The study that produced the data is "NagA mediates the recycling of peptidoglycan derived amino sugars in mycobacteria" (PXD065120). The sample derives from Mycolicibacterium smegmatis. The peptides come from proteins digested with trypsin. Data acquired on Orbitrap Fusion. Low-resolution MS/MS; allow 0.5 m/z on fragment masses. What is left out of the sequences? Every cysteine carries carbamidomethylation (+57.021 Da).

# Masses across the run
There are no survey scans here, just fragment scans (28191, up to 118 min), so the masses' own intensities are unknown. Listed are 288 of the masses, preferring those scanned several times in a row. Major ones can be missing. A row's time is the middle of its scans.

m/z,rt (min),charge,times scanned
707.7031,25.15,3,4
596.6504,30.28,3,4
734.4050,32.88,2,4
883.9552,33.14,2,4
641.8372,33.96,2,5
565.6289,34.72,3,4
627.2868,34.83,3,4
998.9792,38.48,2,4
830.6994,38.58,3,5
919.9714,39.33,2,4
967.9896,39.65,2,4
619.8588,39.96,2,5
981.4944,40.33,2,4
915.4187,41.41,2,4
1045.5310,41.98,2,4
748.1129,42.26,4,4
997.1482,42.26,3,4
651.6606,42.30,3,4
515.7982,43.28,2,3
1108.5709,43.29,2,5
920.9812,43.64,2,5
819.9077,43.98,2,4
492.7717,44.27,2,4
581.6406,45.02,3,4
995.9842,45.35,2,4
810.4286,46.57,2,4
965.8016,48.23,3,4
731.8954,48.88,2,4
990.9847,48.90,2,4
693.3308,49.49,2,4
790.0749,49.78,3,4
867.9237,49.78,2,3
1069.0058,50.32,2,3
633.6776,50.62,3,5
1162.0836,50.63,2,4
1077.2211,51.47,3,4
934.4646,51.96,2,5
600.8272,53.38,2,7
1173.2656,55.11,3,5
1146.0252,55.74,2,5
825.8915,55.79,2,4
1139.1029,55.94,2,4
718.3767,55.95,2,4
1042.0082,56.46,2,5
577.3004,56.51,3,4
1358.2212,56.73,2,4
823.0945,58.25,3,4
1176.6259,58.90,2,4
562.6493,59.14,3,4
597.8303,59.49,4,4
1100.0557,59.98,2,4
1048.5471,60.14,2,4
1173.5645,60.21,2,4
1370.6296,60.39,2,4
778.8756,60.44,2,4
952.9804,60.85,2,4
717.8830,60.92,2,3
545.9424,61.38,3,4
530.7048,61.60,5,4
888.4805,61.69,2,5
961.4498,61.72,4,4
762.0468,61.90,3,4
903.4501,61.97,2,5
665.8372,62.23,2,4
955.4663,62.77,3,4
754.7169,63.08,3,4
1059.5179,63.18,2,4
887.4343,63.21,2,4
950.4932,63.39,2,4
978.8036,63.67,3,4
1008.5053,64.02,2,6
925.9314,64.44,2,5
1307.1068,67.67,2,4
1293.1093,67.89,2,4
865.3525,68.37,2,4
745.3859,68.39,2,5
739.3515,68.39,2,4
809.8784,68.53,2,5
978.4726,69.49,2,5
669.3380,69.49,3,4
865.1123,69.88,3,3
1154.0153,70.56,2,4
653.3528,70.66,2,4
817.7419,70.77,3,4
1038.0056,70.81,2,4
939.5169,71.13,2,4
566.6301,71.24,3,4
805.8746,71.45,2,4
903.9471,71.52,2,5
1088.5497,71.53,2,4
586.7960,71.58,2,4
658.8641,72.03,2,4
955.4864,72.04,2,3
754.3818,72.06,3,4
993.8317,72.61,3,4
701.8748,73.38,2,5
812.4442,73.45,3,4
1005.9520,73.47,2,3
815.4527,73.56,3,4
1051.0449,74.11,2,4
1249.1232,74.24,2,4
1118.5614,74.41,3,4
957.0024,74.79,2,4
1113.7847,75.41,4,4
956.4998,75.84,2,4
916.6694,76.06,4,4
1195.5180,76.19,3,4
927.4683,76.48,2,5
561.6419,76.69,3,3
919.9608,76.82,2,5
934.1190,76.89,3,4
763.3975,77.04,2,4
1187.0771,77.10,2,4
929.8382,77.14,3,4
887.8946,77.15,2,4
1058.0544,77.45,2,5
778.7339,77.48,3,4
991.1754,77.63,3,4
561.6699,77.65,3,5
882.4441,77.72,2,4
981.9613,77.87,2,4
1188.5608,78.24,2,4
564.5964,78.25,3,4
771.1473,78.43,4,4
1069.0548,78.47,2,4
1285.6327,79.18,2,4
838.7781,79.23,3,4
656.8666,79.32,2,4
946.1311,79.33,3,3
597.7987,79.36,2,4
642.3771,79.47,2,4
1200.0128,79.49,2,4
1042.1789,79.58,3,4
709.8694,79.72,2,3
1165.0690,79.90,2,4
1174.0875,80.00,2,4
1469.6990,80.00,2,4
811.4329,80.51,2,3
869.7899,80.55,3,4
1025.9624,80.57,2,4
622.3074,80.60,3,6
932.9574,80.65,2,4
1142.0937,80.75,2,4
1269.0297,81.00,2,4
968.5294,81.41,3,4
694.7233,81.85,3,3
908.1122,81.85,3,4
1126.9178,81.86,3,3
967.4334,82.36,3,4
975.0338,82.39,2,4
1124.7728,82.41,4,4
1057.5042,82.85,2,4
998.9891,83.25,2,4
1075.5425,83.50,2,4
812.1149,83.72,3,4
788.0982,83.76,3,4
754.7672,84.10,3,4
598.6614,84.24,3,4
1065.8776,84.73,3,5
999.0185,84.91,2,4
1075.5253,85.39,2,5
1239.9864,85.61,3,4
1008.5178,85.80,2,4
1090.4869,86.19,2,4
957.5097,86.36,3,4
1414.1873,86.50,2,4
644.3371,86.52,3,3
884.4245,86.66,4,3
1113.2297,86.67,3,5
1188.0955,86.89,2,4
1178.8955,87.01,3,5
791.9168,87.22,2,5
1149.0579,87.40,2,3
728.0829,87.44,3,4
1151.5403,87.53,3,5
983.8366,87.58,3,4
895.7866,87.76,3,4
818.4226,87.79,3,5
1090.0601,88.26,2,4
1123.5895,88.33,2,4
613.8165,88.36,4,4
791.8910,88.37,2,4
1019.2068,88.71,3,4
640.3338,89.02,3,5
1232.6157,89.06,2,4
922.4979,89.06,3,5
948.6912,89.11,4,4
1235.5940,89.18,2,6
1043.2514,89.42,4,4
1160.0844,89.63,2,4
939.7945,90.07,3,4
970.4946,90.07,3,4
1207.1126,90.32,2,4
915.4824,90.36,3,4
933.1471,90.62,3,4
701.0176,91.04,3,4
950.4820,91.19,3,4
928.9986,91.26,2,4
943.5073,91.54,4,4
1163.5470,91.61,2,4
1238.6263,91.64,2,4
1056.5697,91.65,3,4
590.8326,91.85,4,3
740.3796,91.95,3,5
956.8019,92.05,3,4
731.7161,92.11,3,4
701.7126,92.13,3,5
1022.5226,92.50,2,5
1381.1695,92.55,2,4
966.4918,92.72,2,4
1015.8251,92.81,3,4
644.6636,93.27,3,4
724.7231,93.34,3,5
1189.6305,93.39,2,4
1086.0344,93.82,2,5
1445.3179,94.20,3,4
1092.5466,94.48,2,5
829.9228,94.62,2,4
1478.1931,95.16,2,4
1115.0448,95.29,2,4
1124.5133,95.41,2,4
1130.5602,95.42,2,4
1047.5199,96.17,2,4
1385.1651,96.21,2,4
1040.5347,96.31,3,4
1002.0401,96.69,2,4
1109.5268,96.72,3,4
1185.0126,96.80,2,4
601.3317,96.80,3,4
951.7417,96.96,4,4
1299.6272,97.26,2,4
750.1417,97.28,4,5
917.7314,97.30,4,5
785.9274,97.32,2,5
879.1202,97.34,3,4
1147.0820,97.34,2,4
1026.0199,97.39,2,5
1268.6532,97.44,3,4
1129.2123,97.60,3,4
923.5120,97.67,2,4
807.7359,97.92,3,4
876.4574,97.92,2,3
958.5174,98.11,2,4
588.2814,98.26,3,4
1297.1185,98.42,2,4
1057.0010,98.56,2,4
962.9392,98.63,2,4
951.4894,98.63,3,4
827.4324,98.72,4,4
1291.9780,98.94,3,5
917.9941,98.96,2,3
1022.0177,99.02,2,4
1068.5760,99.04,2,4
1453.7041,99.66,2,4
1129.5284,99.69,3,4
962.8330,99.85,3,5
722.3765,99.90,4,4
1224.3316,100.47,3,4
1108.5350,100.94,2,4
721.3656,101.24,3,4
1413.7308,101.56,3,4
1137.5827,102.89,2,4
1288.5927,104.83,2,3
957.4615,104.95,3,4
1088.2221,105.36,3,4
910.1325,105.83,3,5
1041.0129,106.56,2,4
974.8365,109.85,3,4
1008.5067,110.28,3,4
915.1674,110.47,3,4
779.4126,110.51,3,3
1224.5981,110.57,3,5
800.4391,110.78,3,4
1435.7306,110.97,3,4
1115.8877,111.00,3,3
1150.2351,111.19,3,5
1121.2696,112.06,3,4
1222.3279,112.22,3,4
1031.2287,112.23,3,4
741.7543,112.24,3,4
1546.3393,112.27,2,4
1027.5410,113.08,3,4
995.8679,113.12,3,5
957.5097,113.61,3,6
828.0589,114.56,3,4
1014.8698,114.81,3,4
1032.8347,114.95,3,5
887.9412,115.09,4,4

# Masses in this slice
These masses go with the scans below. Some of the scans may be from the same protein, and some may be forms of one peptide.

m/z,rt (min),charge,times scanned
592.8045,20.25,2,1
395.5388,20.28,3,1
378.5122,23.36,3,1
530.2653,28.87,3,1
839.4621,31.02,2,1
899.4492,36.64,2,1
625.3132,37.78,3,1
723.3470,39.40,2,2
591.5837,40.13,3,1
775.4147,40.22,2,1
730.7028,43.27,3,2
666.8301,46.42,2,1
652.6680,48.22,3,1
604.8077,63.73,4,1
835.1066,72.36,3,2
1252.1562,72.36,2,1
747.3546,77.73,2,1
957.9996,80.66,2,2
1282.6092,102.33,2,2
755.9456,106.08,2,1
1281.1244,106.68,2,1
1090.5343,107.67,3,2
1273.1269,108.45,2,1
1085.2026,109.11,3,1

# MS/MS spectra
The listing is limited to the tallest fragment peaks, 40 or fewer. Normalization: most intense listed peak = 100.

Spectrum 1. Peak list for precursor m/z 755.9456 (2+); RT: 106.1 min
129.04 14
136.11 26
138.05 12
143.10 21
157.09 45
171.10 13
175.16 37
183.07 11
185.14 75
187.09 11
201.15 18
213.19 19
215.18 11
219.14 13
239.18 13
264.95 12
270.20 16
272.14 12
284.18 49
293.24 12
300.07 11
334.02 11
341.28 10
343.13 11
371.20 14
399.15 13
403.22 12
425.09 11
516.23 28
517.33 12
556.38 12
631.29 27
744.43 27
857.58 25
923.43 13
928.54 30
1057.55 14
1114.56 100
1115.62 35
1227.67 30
Possible sequences:
  ALVIGEALIDIVER 0.99
Peak annotations: [(157.09, "a2"), (175.16, "y1"), (185.14, "b2"), (284.18, "b3"), (403.22, "y3"), (516.23, "y4"), (517.33, "y4 13C"), (631.29, "y5"), (744.43, "y6"), (857.58, "y7"), (928.54, "y8"), (1057.55, "y9"), (1114.56, "y10"), (1115.62, "y10 13C"), (1227.67, "y11")]

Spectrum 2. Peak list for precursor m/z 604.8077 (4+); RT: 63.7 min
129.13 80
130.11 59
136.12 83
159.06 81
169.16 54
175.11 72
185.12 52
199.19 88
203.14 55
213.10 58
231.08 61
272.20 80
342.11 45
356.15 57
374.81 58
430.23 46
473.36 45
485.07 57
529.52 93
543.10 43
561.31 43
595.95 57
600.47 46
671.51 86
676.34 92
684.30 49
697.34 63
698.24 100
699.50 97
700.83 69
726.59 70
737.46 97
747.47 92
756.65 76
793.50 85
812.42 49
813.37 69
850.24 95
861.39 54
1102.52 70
Possible sequences:
  GATEEEDVLLEKELLADEKER 0.90
Peak annotations: [(129.13, "b2"), (175.11, "y1"), (529.52, "b10^2 or y13^3"), (561.31, "y4"), (600.47, "p-H2O^4"), (676.34, "y5"), (747.47, "y6"), (793.50, "y13^2"), (1102.52, "y9")]

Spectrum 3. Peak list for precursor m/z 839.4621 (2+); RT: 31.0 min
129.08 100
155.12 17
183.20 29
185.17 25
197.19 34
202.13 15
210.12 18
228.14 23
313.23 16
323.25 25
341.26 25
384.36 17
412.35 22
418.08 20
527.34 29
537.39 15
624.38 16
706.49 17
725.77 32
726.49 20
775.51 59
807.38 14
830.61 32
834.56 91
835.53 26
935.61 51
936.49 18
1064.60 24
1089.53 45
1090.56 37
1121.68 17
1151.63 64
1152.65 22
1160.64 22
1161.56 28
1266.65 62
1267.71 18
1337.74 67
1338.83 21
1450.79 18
Possible sequences:
  KVLADSETPLSAYRK 0.99
Peak annotations: [(129.08, "y1-H2O"), (210.12, "b2-H2O"), (228.14, "b2"), (313.23, "a3"), (323.25, "b3-H2O"), (341.26, "b3"), (384.36, "a4"), (412.35, "b4"), (418.08, "y7^2"), (527.34, "b5"), (537.39, "y4"), (624.38, "y5"), (725.77, "y13^2"), (775.51, "y14^2"), (830.61, "p-H2O^2"), (834.56, "y7"), (835.53, "y7 13C"), (935.61, "y8"), (936.49, "y8 13C"), (1064.60, "y9"), (1151.63, "y10"), (1152.65, "y10 13C"), (1266.65, "y11"), (1267.71, "y11 13C"), (1337.74, "y12"), (1338.83, "y12 13C"), (1450.79, "y13")]

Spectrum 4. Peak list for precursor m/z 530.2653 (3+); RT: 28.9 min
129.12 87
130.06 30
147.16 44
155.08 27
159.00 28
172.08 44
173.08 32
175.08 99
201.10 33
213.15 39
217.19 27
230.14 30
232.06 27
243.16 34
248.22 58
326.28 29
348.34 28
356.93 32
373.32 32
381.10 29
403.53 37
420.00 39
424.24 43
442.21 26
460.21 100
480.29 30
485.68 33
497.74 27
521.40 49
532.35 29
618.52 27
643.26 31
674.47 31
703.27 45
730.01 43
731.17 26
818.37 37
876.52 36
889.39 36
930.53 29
Possible sequences:
  EGGDSTVTVLTAGPER 0.90
Peak annotations: [(159.00, "a2"), (175.08, "y1"), (480.29, "b10^2"), (643.26, "b14^2")]

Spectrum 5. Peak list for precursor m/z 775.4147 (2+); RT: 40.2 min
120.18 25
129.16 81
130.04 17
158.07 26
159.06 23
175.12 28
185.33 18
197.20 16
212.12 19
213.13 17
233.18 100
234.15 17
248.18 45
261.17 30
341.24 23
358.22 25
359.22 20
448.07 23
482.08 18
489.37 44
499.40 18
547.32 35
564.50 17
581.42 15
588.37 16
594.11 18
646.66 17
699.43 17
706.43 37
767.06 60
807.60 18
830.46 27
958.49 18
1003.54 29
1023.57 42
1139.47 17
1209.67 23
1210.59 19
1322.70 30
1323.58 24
Against scan 3, this peptide measures about 128.09 Da lighter. Recurring here: that scan's b3. Moved by the same mass: scan 3's y7 to 706.43 (y6 here), y8 to 807.60 (y7 here), y10 to 1023.57 (y9 here), y12 to 1209.67 (y11 here), y13 to 1322.70 (y12 here).
Possible sequences:
  KVLADSETPLSAYR 0.90
Peak annotations: [(158.07, "y1-NH3"), (175.12, "y1"), (341.24, "b3"), (499.40, "a5"), (706.43, "y6"), (807.60, "y7"), (1023.57, "y9"), (1209.67, "y11"), (1210.59, "y11 13C"), (1322.70, "y12"), (1323.58, "y12 13C")]

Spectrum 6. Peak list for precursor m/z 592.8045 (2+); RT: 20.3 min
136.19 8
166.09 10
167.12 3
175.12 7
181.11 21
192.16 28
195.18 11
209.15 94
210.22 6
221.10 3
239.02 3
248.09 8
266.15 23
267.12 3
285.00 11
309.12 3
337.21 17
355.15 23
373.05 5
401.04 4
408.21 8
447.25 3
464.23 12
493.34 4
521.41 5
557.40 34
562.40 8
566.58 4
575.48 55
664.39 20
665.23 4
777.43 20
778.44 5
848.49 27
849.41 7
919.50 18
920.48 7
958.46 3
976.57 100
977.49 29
Possible sequences:
  AHGAALAETTSR 0.99
Peak annotations: [(175.12, "y1"), (181.11, "a2"), (209.15, "b2"), (248.09, "b3-H2O"), (266.15, "b3"), (309.12, "a4"), (337.21, "b4"), (408.21, "b5"), (447.25, "y4-NH3"), (464.23, "y4"), (493.34, "a6"), (521.41, "b6"), (557.40, "y11^2"), (664.39, "y6"), (665.23, "y6 13C"), (777.43, "y7"), (778.44, "y7 13C"), (848.49, "y8"), (849.41, "y8 13C"), (919.50, "y9"), (920.48, "y9 13C"), (958.46, "y10-H2O"), (976.57, "y10"), (977.49, "y10 13C")]

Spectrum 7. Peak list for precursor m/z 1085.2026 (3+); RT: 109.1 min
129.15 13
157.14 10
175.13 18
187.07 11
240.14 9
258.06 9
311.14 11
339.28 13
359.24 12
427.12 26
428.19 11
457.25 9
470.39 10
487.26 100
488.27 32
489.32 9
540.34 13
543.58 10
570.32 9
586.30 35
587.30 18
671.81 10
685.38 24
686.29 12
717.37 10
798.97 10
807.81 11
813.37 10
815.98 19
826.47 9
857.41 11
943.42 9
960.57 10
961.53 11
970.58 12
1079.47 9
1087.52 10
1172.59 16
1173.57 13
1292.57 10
Possible sequences:
  TMEEYTEIVDKLVGDIEAGEAFQVVPSQR 0.90
Peak annotations: [(157.14, "y1-H2O"), (175.13, "y1"), (487.26, "y4"), (488.27, "y4 13C"), (586.30, "y5"), (685.38, "y6"), (686.29, "y6 13C"), (813.37, "y7"), (943.42, "y8-NH3"), (960.57, "y8")]

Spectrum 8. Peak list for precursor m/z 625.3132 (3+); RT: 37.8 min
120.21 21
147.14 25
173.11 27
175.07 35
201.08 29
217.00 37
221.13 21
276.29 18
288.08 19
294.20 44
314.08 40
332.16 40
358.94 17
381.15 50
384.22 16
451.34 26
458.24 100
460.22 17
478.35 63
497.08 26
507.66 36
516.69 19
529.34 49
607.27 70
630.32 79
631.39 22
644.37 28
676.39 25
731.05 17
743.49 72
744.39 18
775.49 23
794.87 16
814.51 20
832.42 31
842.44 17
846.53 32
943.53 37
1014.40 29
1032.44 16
Possible sequences:
  EREGGDSTVTVLTAGPER 0.99
Peak annotations: [(175.07, "y1"), (201.08, "y3^2"), (384.22, "y3-NH3"), (458.24, "y4"), (516.69, "b10^2"), (529.34, "y5 or b5"), (630.32, "y6"), (631.39, "y6 13C"), (644.37, "b6"), (743.49, "y7"), (744.39, "y7 13C"), (794.87, "y16^2"), (832.42, "b8"), (842.44, "y8"), (943.53, "y9"), (1032.44, "b10")]

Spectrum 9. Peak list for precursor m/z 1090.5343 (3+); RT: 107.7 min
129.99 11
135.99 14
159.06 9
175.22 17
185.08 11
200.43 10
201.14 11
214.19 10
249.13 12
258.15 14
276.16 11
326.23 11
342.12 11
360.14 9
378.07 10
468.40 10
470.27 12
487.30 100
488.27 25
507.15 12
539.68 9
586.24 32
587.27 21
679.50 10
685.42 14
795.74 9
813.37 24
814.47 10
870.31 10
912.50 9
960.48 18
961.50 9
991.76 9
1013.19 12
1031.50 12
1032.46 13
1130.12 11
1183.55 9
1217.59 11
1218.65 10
Against scan 7, the neutral mass is about 16.00 Da heavier. The peaks in common include scan 7's y1, y4, y5, y6, y7 and y8.
Possible sequences:
  TM(+15.99)EEYTEIVDKLVGDIEAGEAFQVVPSQR 0.99
Peak annotations: [(135.99, "imm. Y"), (175.22, "y1"), (249.13, "b2"), (360.14, "b3-H2O"), (378.07, "b3"), (470.27, "y4-NH3"), (487.30, "y4"), (488.27, "y4 13C"), (507.15, "b4"), (586.24, "y5"), (685.42, "y6"), (813.37, "y7"), (814.47, "y7 13C"), (870.31, "b15^2"), (960.48, "y8"), (961.50, "y8 13C"), (991.76, "b17^2"), (1013.19, "b8 or y19-H2O^2"), (1031.50, "y9"), (1217.59, "y11"), (1218.65, "y11 13C")]

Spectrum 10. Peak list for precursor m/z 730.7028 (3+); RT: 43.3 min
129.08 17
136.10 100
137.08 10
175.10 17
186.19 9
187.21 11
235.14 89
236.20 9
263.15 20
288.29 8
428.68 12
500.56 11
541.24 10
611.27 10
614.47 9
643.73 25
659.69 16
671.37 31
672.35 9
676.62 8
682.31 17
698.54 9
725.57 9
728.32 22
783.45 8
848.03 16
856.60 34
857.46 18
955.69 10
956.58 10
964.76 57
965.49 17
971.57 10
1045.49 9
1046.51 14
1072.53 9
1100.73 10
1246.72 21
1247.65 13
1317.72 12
Possible sequences:
  YVTDQEHAFQDGKGNLVIR 0.99
Peak annotations: [(136.10, "imm. Y"), (175.10, "y1"), (235.14, "a2"), (263.15, "b2"), (288.29, "y2"), (614.47, "y5"), (643.73, "y17^3"), (659.69, "y12^2"), (671.37, "y6"), (672.35, "y6 13C"), (676.62, "y18^3"), (728.32, "y13^2"), (783.45, "y14-H2O^2"), (856.60, "y8 or y15^2"), (955.69, "y17-H2O^2"), (964.76, "y17^2"), (971.57, "y9"), (1246.72, "y11"), (1247.65, "y11 13C"), (1317.72, "y12")]

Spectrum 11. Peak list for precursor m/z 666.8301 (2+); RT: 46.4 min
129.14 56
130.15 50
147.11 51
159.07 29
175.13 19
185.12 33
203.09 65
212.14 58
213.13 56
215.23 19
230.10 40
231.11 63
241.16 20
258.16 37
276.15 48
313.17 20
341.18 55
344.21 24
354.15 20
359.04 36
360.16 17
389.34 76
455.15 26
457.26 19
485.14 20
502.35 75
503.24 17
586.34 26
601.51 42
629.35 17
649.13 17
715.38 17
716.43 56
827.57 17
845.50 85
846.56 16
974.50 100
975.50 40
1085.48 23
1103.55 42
Possible sequences:
  GATEEEDVLLEK 0.99
Peak annotations: [(129.14, "b2 or y1-H2O"), (147.11, "y1"), (212.14, "b3-H2O"), (230.10, "b3"), (258.16, "y2-H2O"), (276.15, "y2"), (341.18, "b4-H2O"), (359.04, "b4 or y6^2"), (389.34, "y3"), (502.35, "y4"), (503.24, "y4 13C"), (601.51, "y5"), (629.35, "y11-H2O^2"), (716.43, "y6"), (845.50, "y7"), (846.56, "y7 13C"), (974.50, "y8"), (975.50, "y8 13C"), (1085.48, "y9-H2O"), (1103.55, "y9")]

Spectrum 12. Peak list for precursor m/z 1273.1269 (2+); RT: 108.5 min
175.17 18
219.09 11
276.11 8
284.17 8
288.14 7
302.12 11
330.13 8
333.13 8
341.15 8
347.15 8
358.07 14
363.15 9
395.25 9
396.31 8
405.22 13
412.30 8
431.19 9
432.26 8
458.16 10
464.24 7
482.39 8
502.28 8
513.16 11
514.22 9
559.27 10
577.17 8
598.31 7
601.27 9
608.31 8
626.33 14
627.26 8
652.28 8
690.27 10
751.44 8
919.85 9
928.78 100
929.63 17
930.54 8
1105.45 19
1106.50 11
Possible sequences:
  TEAM(+15.99)AGLPPLSSGLVGFFAYDMVR 0.90
Peak annotations: [(175.17, "y1"), (284.17, "b3-H2O"), (302.12, "b3"), (405.22, "y3"), (431.19, "b4-H2O"), (559.27, "b6-H2O"), (577.17, "b6"), (690.27, "b7"), (928.78, "y17^2"), (1105.45, "y9"), (1106.50, "y9 13C")]

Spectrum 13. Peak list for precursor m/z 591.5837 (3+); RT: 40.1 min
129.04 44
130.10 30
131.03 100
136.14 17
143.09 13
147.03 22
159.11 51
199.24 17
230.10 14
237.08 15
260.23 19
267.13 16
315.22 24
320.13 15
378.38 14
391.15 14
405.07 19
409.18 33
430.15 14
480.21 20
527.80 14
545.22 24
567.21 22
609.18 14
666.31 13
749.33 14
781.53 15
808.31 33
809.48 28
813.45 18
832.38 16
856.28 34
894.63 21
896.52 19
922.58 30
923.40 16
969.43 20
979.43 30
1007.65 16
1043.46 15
Possible sequences:
  SAAAEHVFFGM(+15.99)DDM(+15.99)GR 0.99
Peak annotations: [(131.03, "a2"), (159.11, "b2"), (230.10, "b3"), (430.15, "b5"), (567.21, "b6"), (609.18, "y5"), (666.31, "b7"), (808.31, "y14^2"), (813.45, "b8 or y7")]

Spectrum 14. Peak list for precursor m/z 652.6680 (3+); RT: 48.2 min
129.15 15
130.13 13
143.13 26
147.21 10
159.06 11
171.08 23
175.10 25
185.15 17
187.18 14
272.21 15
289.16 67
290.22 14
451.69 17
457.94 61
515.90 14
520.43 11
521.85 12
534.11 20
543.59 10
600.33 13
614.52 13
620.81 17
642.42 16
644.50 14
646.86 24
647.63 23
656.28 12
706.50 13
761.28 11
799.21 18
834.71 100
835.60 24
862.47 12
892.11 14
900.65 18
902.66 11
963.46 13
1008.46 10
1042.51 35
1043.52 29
Possible sequences:
  VAADRDEVADILAGRDNR 0.90
Peak annotations: [(143.13, "a2"), (171.08, "b2"), (175.10, "y1"), (272.21, "y2-NH3"), (289.16, "y2"), (457.94, "y8^2"), (521.85, "b10^2"), (534.11, "y14^3"), (646.86, "p-H2O^3"), (834.71, "b16^2"), (1042.51, "b10"), (1043.52, "b10 13C")]

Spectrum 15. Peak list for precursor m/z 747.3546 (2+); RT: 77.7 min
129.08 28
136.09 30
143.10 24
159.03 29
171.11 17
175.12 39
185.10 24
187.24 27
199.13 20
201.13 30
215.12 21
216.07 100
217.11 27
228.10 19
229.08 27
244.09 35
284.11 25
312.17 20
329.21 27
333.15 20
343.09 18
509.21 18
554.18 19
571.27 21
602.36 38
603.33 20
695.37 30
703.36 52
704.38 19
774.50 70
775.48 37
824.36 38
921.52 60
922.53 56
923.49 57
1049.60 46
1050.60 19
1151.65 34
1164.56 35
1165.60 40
Possible sequences:
  GGEVDLVEWYGNR 0.99
Peak annotations: [(136.09, "imm. Y"), (159.03, "imm. W"), (175.12, "y1"), (216.07, "a3"), (244.09, "b3"), (329.21, "y3-NH3"), (343.09, "b4"), (509.21, "y4"), (571.27, "b6"), (695.37, "y5"), (824.36, "y6"), (923.49, "y7"), (1151.65, "y9")]

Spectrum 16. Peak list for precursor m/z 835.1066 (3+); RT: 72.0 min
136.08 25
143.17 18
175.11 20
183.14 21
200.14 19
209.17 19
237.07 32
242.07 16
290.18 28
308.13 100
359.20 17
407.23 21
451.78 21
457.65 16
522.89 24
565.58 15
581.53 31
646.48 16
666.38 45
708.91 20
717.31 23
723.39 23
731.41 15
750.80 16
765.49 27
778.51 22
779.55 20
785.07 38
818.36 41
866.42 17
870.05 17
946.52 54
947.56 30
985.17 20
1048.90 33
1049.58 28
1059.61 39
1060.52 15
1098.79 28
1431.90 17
Possible sequences:
  AVHVKDDGLHGSDLIQTAWTLAR 0.99
Peak annotations: [(143.17, "a2"), (175.11, "y1"), (290.18, "b3-H2O"), (308.13, "b3"), (359.20, "y3"), (407.23, "b4"), (565.58, "b11^2"), (646.48, "y5"), (666.38, "b13^2"), (717.31, "y6"), (765.49, "b7"), (778.51, "y21^3"), (785.07, "y14^2"), (818.36, "y7"), (870.05, "y16^2"), (946.52, "y8"), (947.56, "y8 13C"), (985.17, "y18^2"), (1048.90, "y19^2"), (1059.61, "y9"), (1060.52, "y9 13C"), (1098.79, "y20^2"), (1431.90, "y13")]

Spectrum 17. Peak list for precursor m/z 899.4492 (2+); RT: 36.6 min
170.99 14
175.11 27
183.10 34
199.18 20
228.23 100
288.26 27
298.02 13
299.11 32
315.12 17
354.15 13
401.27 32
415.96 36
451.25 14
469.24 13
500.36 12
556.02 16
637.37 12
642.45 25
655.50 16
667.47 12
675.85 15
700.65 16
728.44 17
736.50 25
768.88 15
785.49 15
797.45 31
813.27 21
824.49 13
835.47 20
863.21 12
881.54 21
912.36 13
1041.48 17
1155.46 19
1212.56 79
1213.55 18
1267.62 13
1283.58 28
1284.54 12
Possible sequences:
  GAVVSTAGNEDCHVILR 0.99
Peak annotations: [(175.11, "y1"), (228.23, "b3"), (288.26, "y2"), (299.11, "a4"), (401.27, "y3"), (500.36, "y4"), (637.37, "y5"), (642.45, "y11^2"), (736.50, "y13^2"), (797.45, "y6"), (835.47, "y15^2"), (912.36, "y7"), (1041.48, "y8"), (1155.46, "y9"), (1212.56, "y10"), (1213.55, "y10 13C"), (1283.58, "y11"), (1284.54, "y11 13C")]

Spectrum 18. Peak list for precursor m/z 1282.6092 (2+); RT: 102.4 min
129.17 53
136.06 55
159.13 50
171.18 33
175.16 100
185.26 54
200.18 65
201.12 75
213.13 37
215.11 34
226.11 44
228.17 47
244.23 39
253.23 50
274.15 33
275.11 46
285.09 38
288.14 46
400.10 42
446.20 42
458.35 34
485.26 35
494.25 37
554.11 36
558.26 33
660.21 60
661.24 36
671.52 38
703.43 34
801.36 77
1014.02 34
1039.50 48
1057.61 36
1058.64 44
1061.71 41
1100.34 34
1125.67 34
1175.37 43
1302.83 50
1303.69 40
Possible sequences:
  LSDGDFTLDREAADAVLDEINER 0.90
Peak annotations: [(175.16, "y1"), (201.12, "b2"), (288.14, "a3"), (660.21, "y5"), (1058.64, "y9")]

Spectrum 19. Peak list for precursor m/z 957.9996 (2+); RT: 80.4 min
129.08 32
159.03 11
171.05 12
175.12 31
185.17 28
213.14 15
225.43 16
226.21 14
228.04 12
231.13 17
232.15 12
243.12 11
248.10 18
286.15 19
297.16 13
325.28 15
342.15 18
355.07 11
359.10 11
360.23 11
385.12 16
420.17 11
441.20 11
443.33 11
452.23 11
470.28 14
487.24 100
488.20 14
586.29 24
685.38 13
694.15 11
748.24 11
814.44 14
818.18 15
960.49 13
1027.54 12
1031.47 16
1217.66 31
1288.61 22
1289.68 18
Relative to scan 7, this peptide measures about 1338.60 Da lighter. The peaks in common include that scan's y1, y4, y5, y6 and y8.
Possible sequences:
  LVGDIEAGEAFQVVPSQR 0.99
Peak annotations: [(175.12, "y1"), (185.17, "a2"), (213.14, "b2"), (286.15, "y2-NH3"), (385.12, "b4"), (470.28, "a5"), (487.24, "y4"), (488.20, "y4 13C"), (586.29, "y5"), (685.38, "y6"), (814.44, "y15-H2O^2"), (960.49, "y8"), (1031.47, "y9"), (1217.66, "y11"), (1288.61, "y12"), (1289.68, "y12 13C")]

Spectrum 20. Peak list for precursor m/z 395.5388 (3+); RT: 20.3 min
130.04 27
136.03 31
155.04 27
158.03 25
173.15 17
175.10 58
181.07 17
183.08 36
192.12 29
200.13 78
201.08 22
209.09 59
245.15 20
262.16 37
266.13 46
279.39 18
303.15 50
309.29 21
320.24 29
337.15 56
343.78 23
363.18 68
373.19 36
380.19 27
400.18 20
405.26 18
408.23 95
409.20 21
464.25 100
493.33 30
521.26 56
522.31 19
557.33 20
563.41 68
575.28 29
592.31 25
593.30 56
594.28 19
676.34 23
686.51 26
The same neutral mass as scan 6, in a different charge state and at about the same time. The peaks in common include scan 6's b2, b3, b4, b5, b6, y1, y4 and y11^2.
Possible sequences:
  AHGAALAETTSR 0.99
Peak annotations: [(175.10, "y1"), (181.07, "a2"), (209.09, "b2"), (245.15, "y2-NH3"), (262.16, "y2"), (266.13, "b3"), (337.15, "b4"), (363.18, "y3"), (380.19, "a5 or y7-H2O^2"), (408.23, "b5"), (409.20, "b5 13C"), (464.25, "y4"), (521.26, "b6"), (522.31, "b6 13C"), (557.33, "y11^2"), (575.28, "y5-H2O"), (592.31, "b7"), (593.30, "y5"), (594.28, "y5 13C")]

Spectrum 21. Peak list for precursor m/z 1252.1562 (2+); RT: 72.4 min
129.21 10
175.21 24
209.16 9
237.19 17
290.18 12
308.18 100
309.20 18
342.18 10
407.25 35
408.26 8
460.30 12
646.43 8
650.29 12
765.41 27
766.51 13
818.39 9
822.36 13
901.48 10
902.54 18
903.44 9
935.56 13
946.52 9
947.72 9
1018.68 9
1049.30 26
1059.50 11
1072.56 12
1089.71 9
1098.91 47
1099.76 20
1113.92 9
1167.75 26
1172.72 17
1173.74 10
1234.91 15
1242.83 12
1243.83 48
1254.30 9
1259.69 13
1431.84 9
The same neutral mass as scan 16, in a different charge state and at about the same time. Recurring here: that scan's y1, y5, y7, y8, y9, y13, y19^2 and y20^2.
Possible sequences:
  AVHVKDDGLHGSDLIQTAWTLAR 0.99
Peak annotations: [(175.21, "y1"), (290.18, "b3-H2O"), (308.18, "b3"), (342.18, "y3-NH3"), (407.25, "b4"), (408.26, "b4 13C"), (460.30, "y4"), (646.43, "y5"), (650.29, "b6"), (765.41, "b7"), (766.51, "b7 13C"), (818.39, "y7"), (822.36, "b8"), (935.56, "b9"), (946.52, "y8"), (1049.30, "y19^2"), (1059.50, "y9"), (1072.56, "b10"), (1089.71, "y20-H2O^2"), (1098.91, "y20^2"), (1172.72, "y10"), (1173.74, "y10 13C"), (1431.84, "y13")]

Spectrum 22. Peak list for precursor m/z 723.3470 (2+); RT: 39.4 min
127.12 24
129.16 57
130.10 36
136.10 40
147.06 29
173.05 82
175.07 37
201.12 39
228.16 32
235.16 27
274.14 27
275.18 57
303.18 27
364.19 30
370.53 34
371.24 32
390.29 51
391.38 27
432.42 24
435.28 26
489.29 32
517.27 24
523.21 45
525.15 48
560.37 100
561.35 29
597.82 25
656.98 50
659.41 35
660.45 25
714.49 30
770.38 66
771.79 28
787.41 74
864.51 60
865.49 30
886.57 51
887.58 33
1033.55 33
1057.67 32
Possible sequences:
  N(+0.98)GTDGNVQVAVDGAK 0.98
Peak annotations: [(129.16, "y1-H2O"), (147.06, "y1"), (173.05, "b2"), (274.14, "b3"), (275.18, "y3"), (371.24, "b4-H2O"), (390.29, "y4"), (489.29, "y5"), (560.37, "y6"), (561.35, "y6 13C"), (659.41, "y7"), (714.49, "p-H2O^2"), (787.41, "y8 or b8"), (886.57, "y9"), (887.58, "y9 13C"), (1057.67, "y11")]

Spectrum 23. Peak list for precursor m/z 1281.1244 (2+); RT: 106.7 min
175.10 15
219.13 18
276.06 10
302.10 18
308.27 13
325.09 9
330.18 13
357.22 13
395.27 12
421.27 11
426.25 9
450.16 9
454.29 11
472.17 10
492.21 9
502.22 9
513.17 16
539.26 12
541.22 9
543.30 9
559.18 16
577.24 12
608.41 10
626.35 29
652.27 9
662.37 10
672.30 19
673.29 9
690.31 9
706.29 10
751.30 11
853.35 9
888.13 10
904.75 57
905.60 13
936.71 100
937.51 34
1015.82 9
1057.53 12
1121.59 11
Against scan 12, this peptide measures about 15.99 Da heavier. The peaks in common include scan 12's b3, b6, b7 and y1. Moved by the same mass, divided by the ion's charge: scan 12's y3 to 421.27, y9 to 1121.59, y17^2 to 936.71.
Possible sequences:
  TEAM(+15.99)AGLPPLSSGLVGFFAYDM(+15.99)VR 0.90
Peak annotations: [(175.10, "y1"), (302.10, "b3"), (421.27, "y3"), (492.21, "a5"), (502.22, "b5-H2O"), (559.18, "b6-H2O"), (577.24, "b6"), (662.37, "a7"), (672.30, "b7-H2O"), (673.29, "b7-H2O 13C"), (690.31, "b7"), (888.13, "y16^2"), (936.71, "y17^2"), (1121.59, "y9")]

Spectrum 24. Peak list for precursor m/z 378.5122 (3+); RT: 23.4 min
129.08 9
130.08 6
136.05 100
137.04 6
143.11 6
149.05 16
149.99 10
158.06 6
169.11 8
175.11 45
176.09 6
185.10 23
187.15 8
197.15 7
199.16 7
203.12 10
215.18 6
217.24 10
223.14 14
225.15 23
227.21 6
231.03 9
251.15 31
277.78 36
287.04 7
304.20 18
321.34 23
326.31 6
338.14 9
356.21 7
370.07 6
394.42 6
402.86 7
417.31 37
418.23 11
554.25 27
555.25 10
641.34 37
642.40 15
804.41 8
Possible sequences:
  VDDYSHIER 0.99
Peak annotations: [(136.05, "imm. Y"), (158.06, "y1-NH3"), (175.11, "y1"), (187.15, "a2"), (197.15, "b2-H2O"), (215.18, "b2"), (277.78, "y4^2"), (304.20, "y2"), (321.34, "y5^2"), (402.86, "y6^2"), (417.31, "y3"), (418.23, "y3 13C"), (554.25, "y4"), (555.25, "y4 13C"), (641.34, "y5"), (642.40, "y5 13C"), (804.41, "y6")]

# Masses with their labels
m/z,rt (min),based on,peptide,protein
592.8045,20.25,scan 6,AHGAALAETTSR,trpE
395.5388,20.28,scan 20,AHGAALAETTSR,trpE
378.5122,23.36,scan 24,VDDYSHIER,trpE
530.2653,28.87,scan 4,EGGDSTVTVLTAGPER,etfB
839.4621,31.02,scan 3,KVLADSETPLSAYRK,trpE
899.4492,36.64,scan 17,GAVVSTAGNEDCHVILR,Phospho-2-dehydro-3-deoxyheptonate aldolase (I7G0N8)
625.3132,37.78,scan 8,EREGGDSTVTVLTAGPER,etfB
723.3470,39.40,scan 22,N(+0.98)GTDGNVQVAVDGAK,Phospho-2-dehydro-3-deoxyheptonate aldolase (I7G0N8)
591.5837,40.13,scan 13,SAAAEHVFFGM(+15.99)DDM(+15.99)GR,Phospho-2-dehydro-3-deoxyheptonate aldolase (I7G0N8)
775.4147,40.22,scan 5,KVLADSETPLSAYR,trpE
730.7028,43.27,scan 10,YVTDQEHAFQDGKGNLVIR,GH16 domain-containing protein (I7F688)
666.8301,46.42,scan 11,GATEEEDVLLEK,trpE
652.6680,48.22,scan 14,VAADRDEVADILAGRDNR,Phospho-2-dehydro-3-deoxyheptonate aldolase (I7G0N8)
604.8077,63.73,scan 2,GATEEEDVLLEKELLADEKER,trpE
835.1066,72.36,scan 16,AVHVKDDGLHGSDLIQTAWTLAR,etfB
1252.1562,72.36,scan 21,AVHVKDDGLHGSDLIQTAWTLAR,etfB
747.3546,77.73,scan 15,GGEVDLVEWYGNR,GH16 domain-containing protein (I7F688)
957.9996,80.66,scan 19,LVGDIEAGEAFQVVPSQR,trpE
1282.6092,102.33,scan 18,LSDGDFTLDREAADAVLDEINER,etfB
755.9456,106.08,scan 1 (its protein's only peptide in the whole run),ALVIGEALIDIVER,Fructokinase (A0R3S4) (rests on one peptide)
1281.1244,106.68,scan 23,TEAM(+15.99)AGLPPLSSGLVGFFAYDM(+15.99)VR,trpE
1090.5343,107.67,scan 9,TM(+15.99)EEYTEIVDKLVGDIEAGEAFQVVPSQR,trpE
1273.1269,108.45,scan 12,TEAM(+15.99)AGLPPLSSGLVGFFAYDMVR,trpE
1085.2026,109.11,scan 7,TMEEYTEIVDKLVGDIEAGEAFQVVPSQR,trpE

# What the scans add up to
- Scans 2, 3, 5, 6, 7, 9, 11, 12, 19, 20, 23 and 24: 9 peptides of Anthranilate synthase component 1 (trpE, A0QX93). These scans cover residues 18-29, 47-61, 131-154, 247-275, 344-364 and 389-397 of its 524 residues.
- Scans 4, 8, 16, 18 and 21: 4 peptides of Electron transfer flavoprotein subunit beta (etfB, I7G6A9). These scans cover residues 20-42, 52-69 and 85-107 of its 263 residues.
- Scans 10 and 15: 2 peptides of GH16 domain-containing protein (MSMEI_0629, I7F688). These scans cover residues 93-111 and 168-180 of its 288 residues.
- Scans 13, 14, 17 and 22: 4 peptides of Phospho-2-dehydro-3-deoxyheptonate aldolase (MSMEI_2729, I7G0N8). These scans cover residues 43-60 and 194-241 of its 350 residues.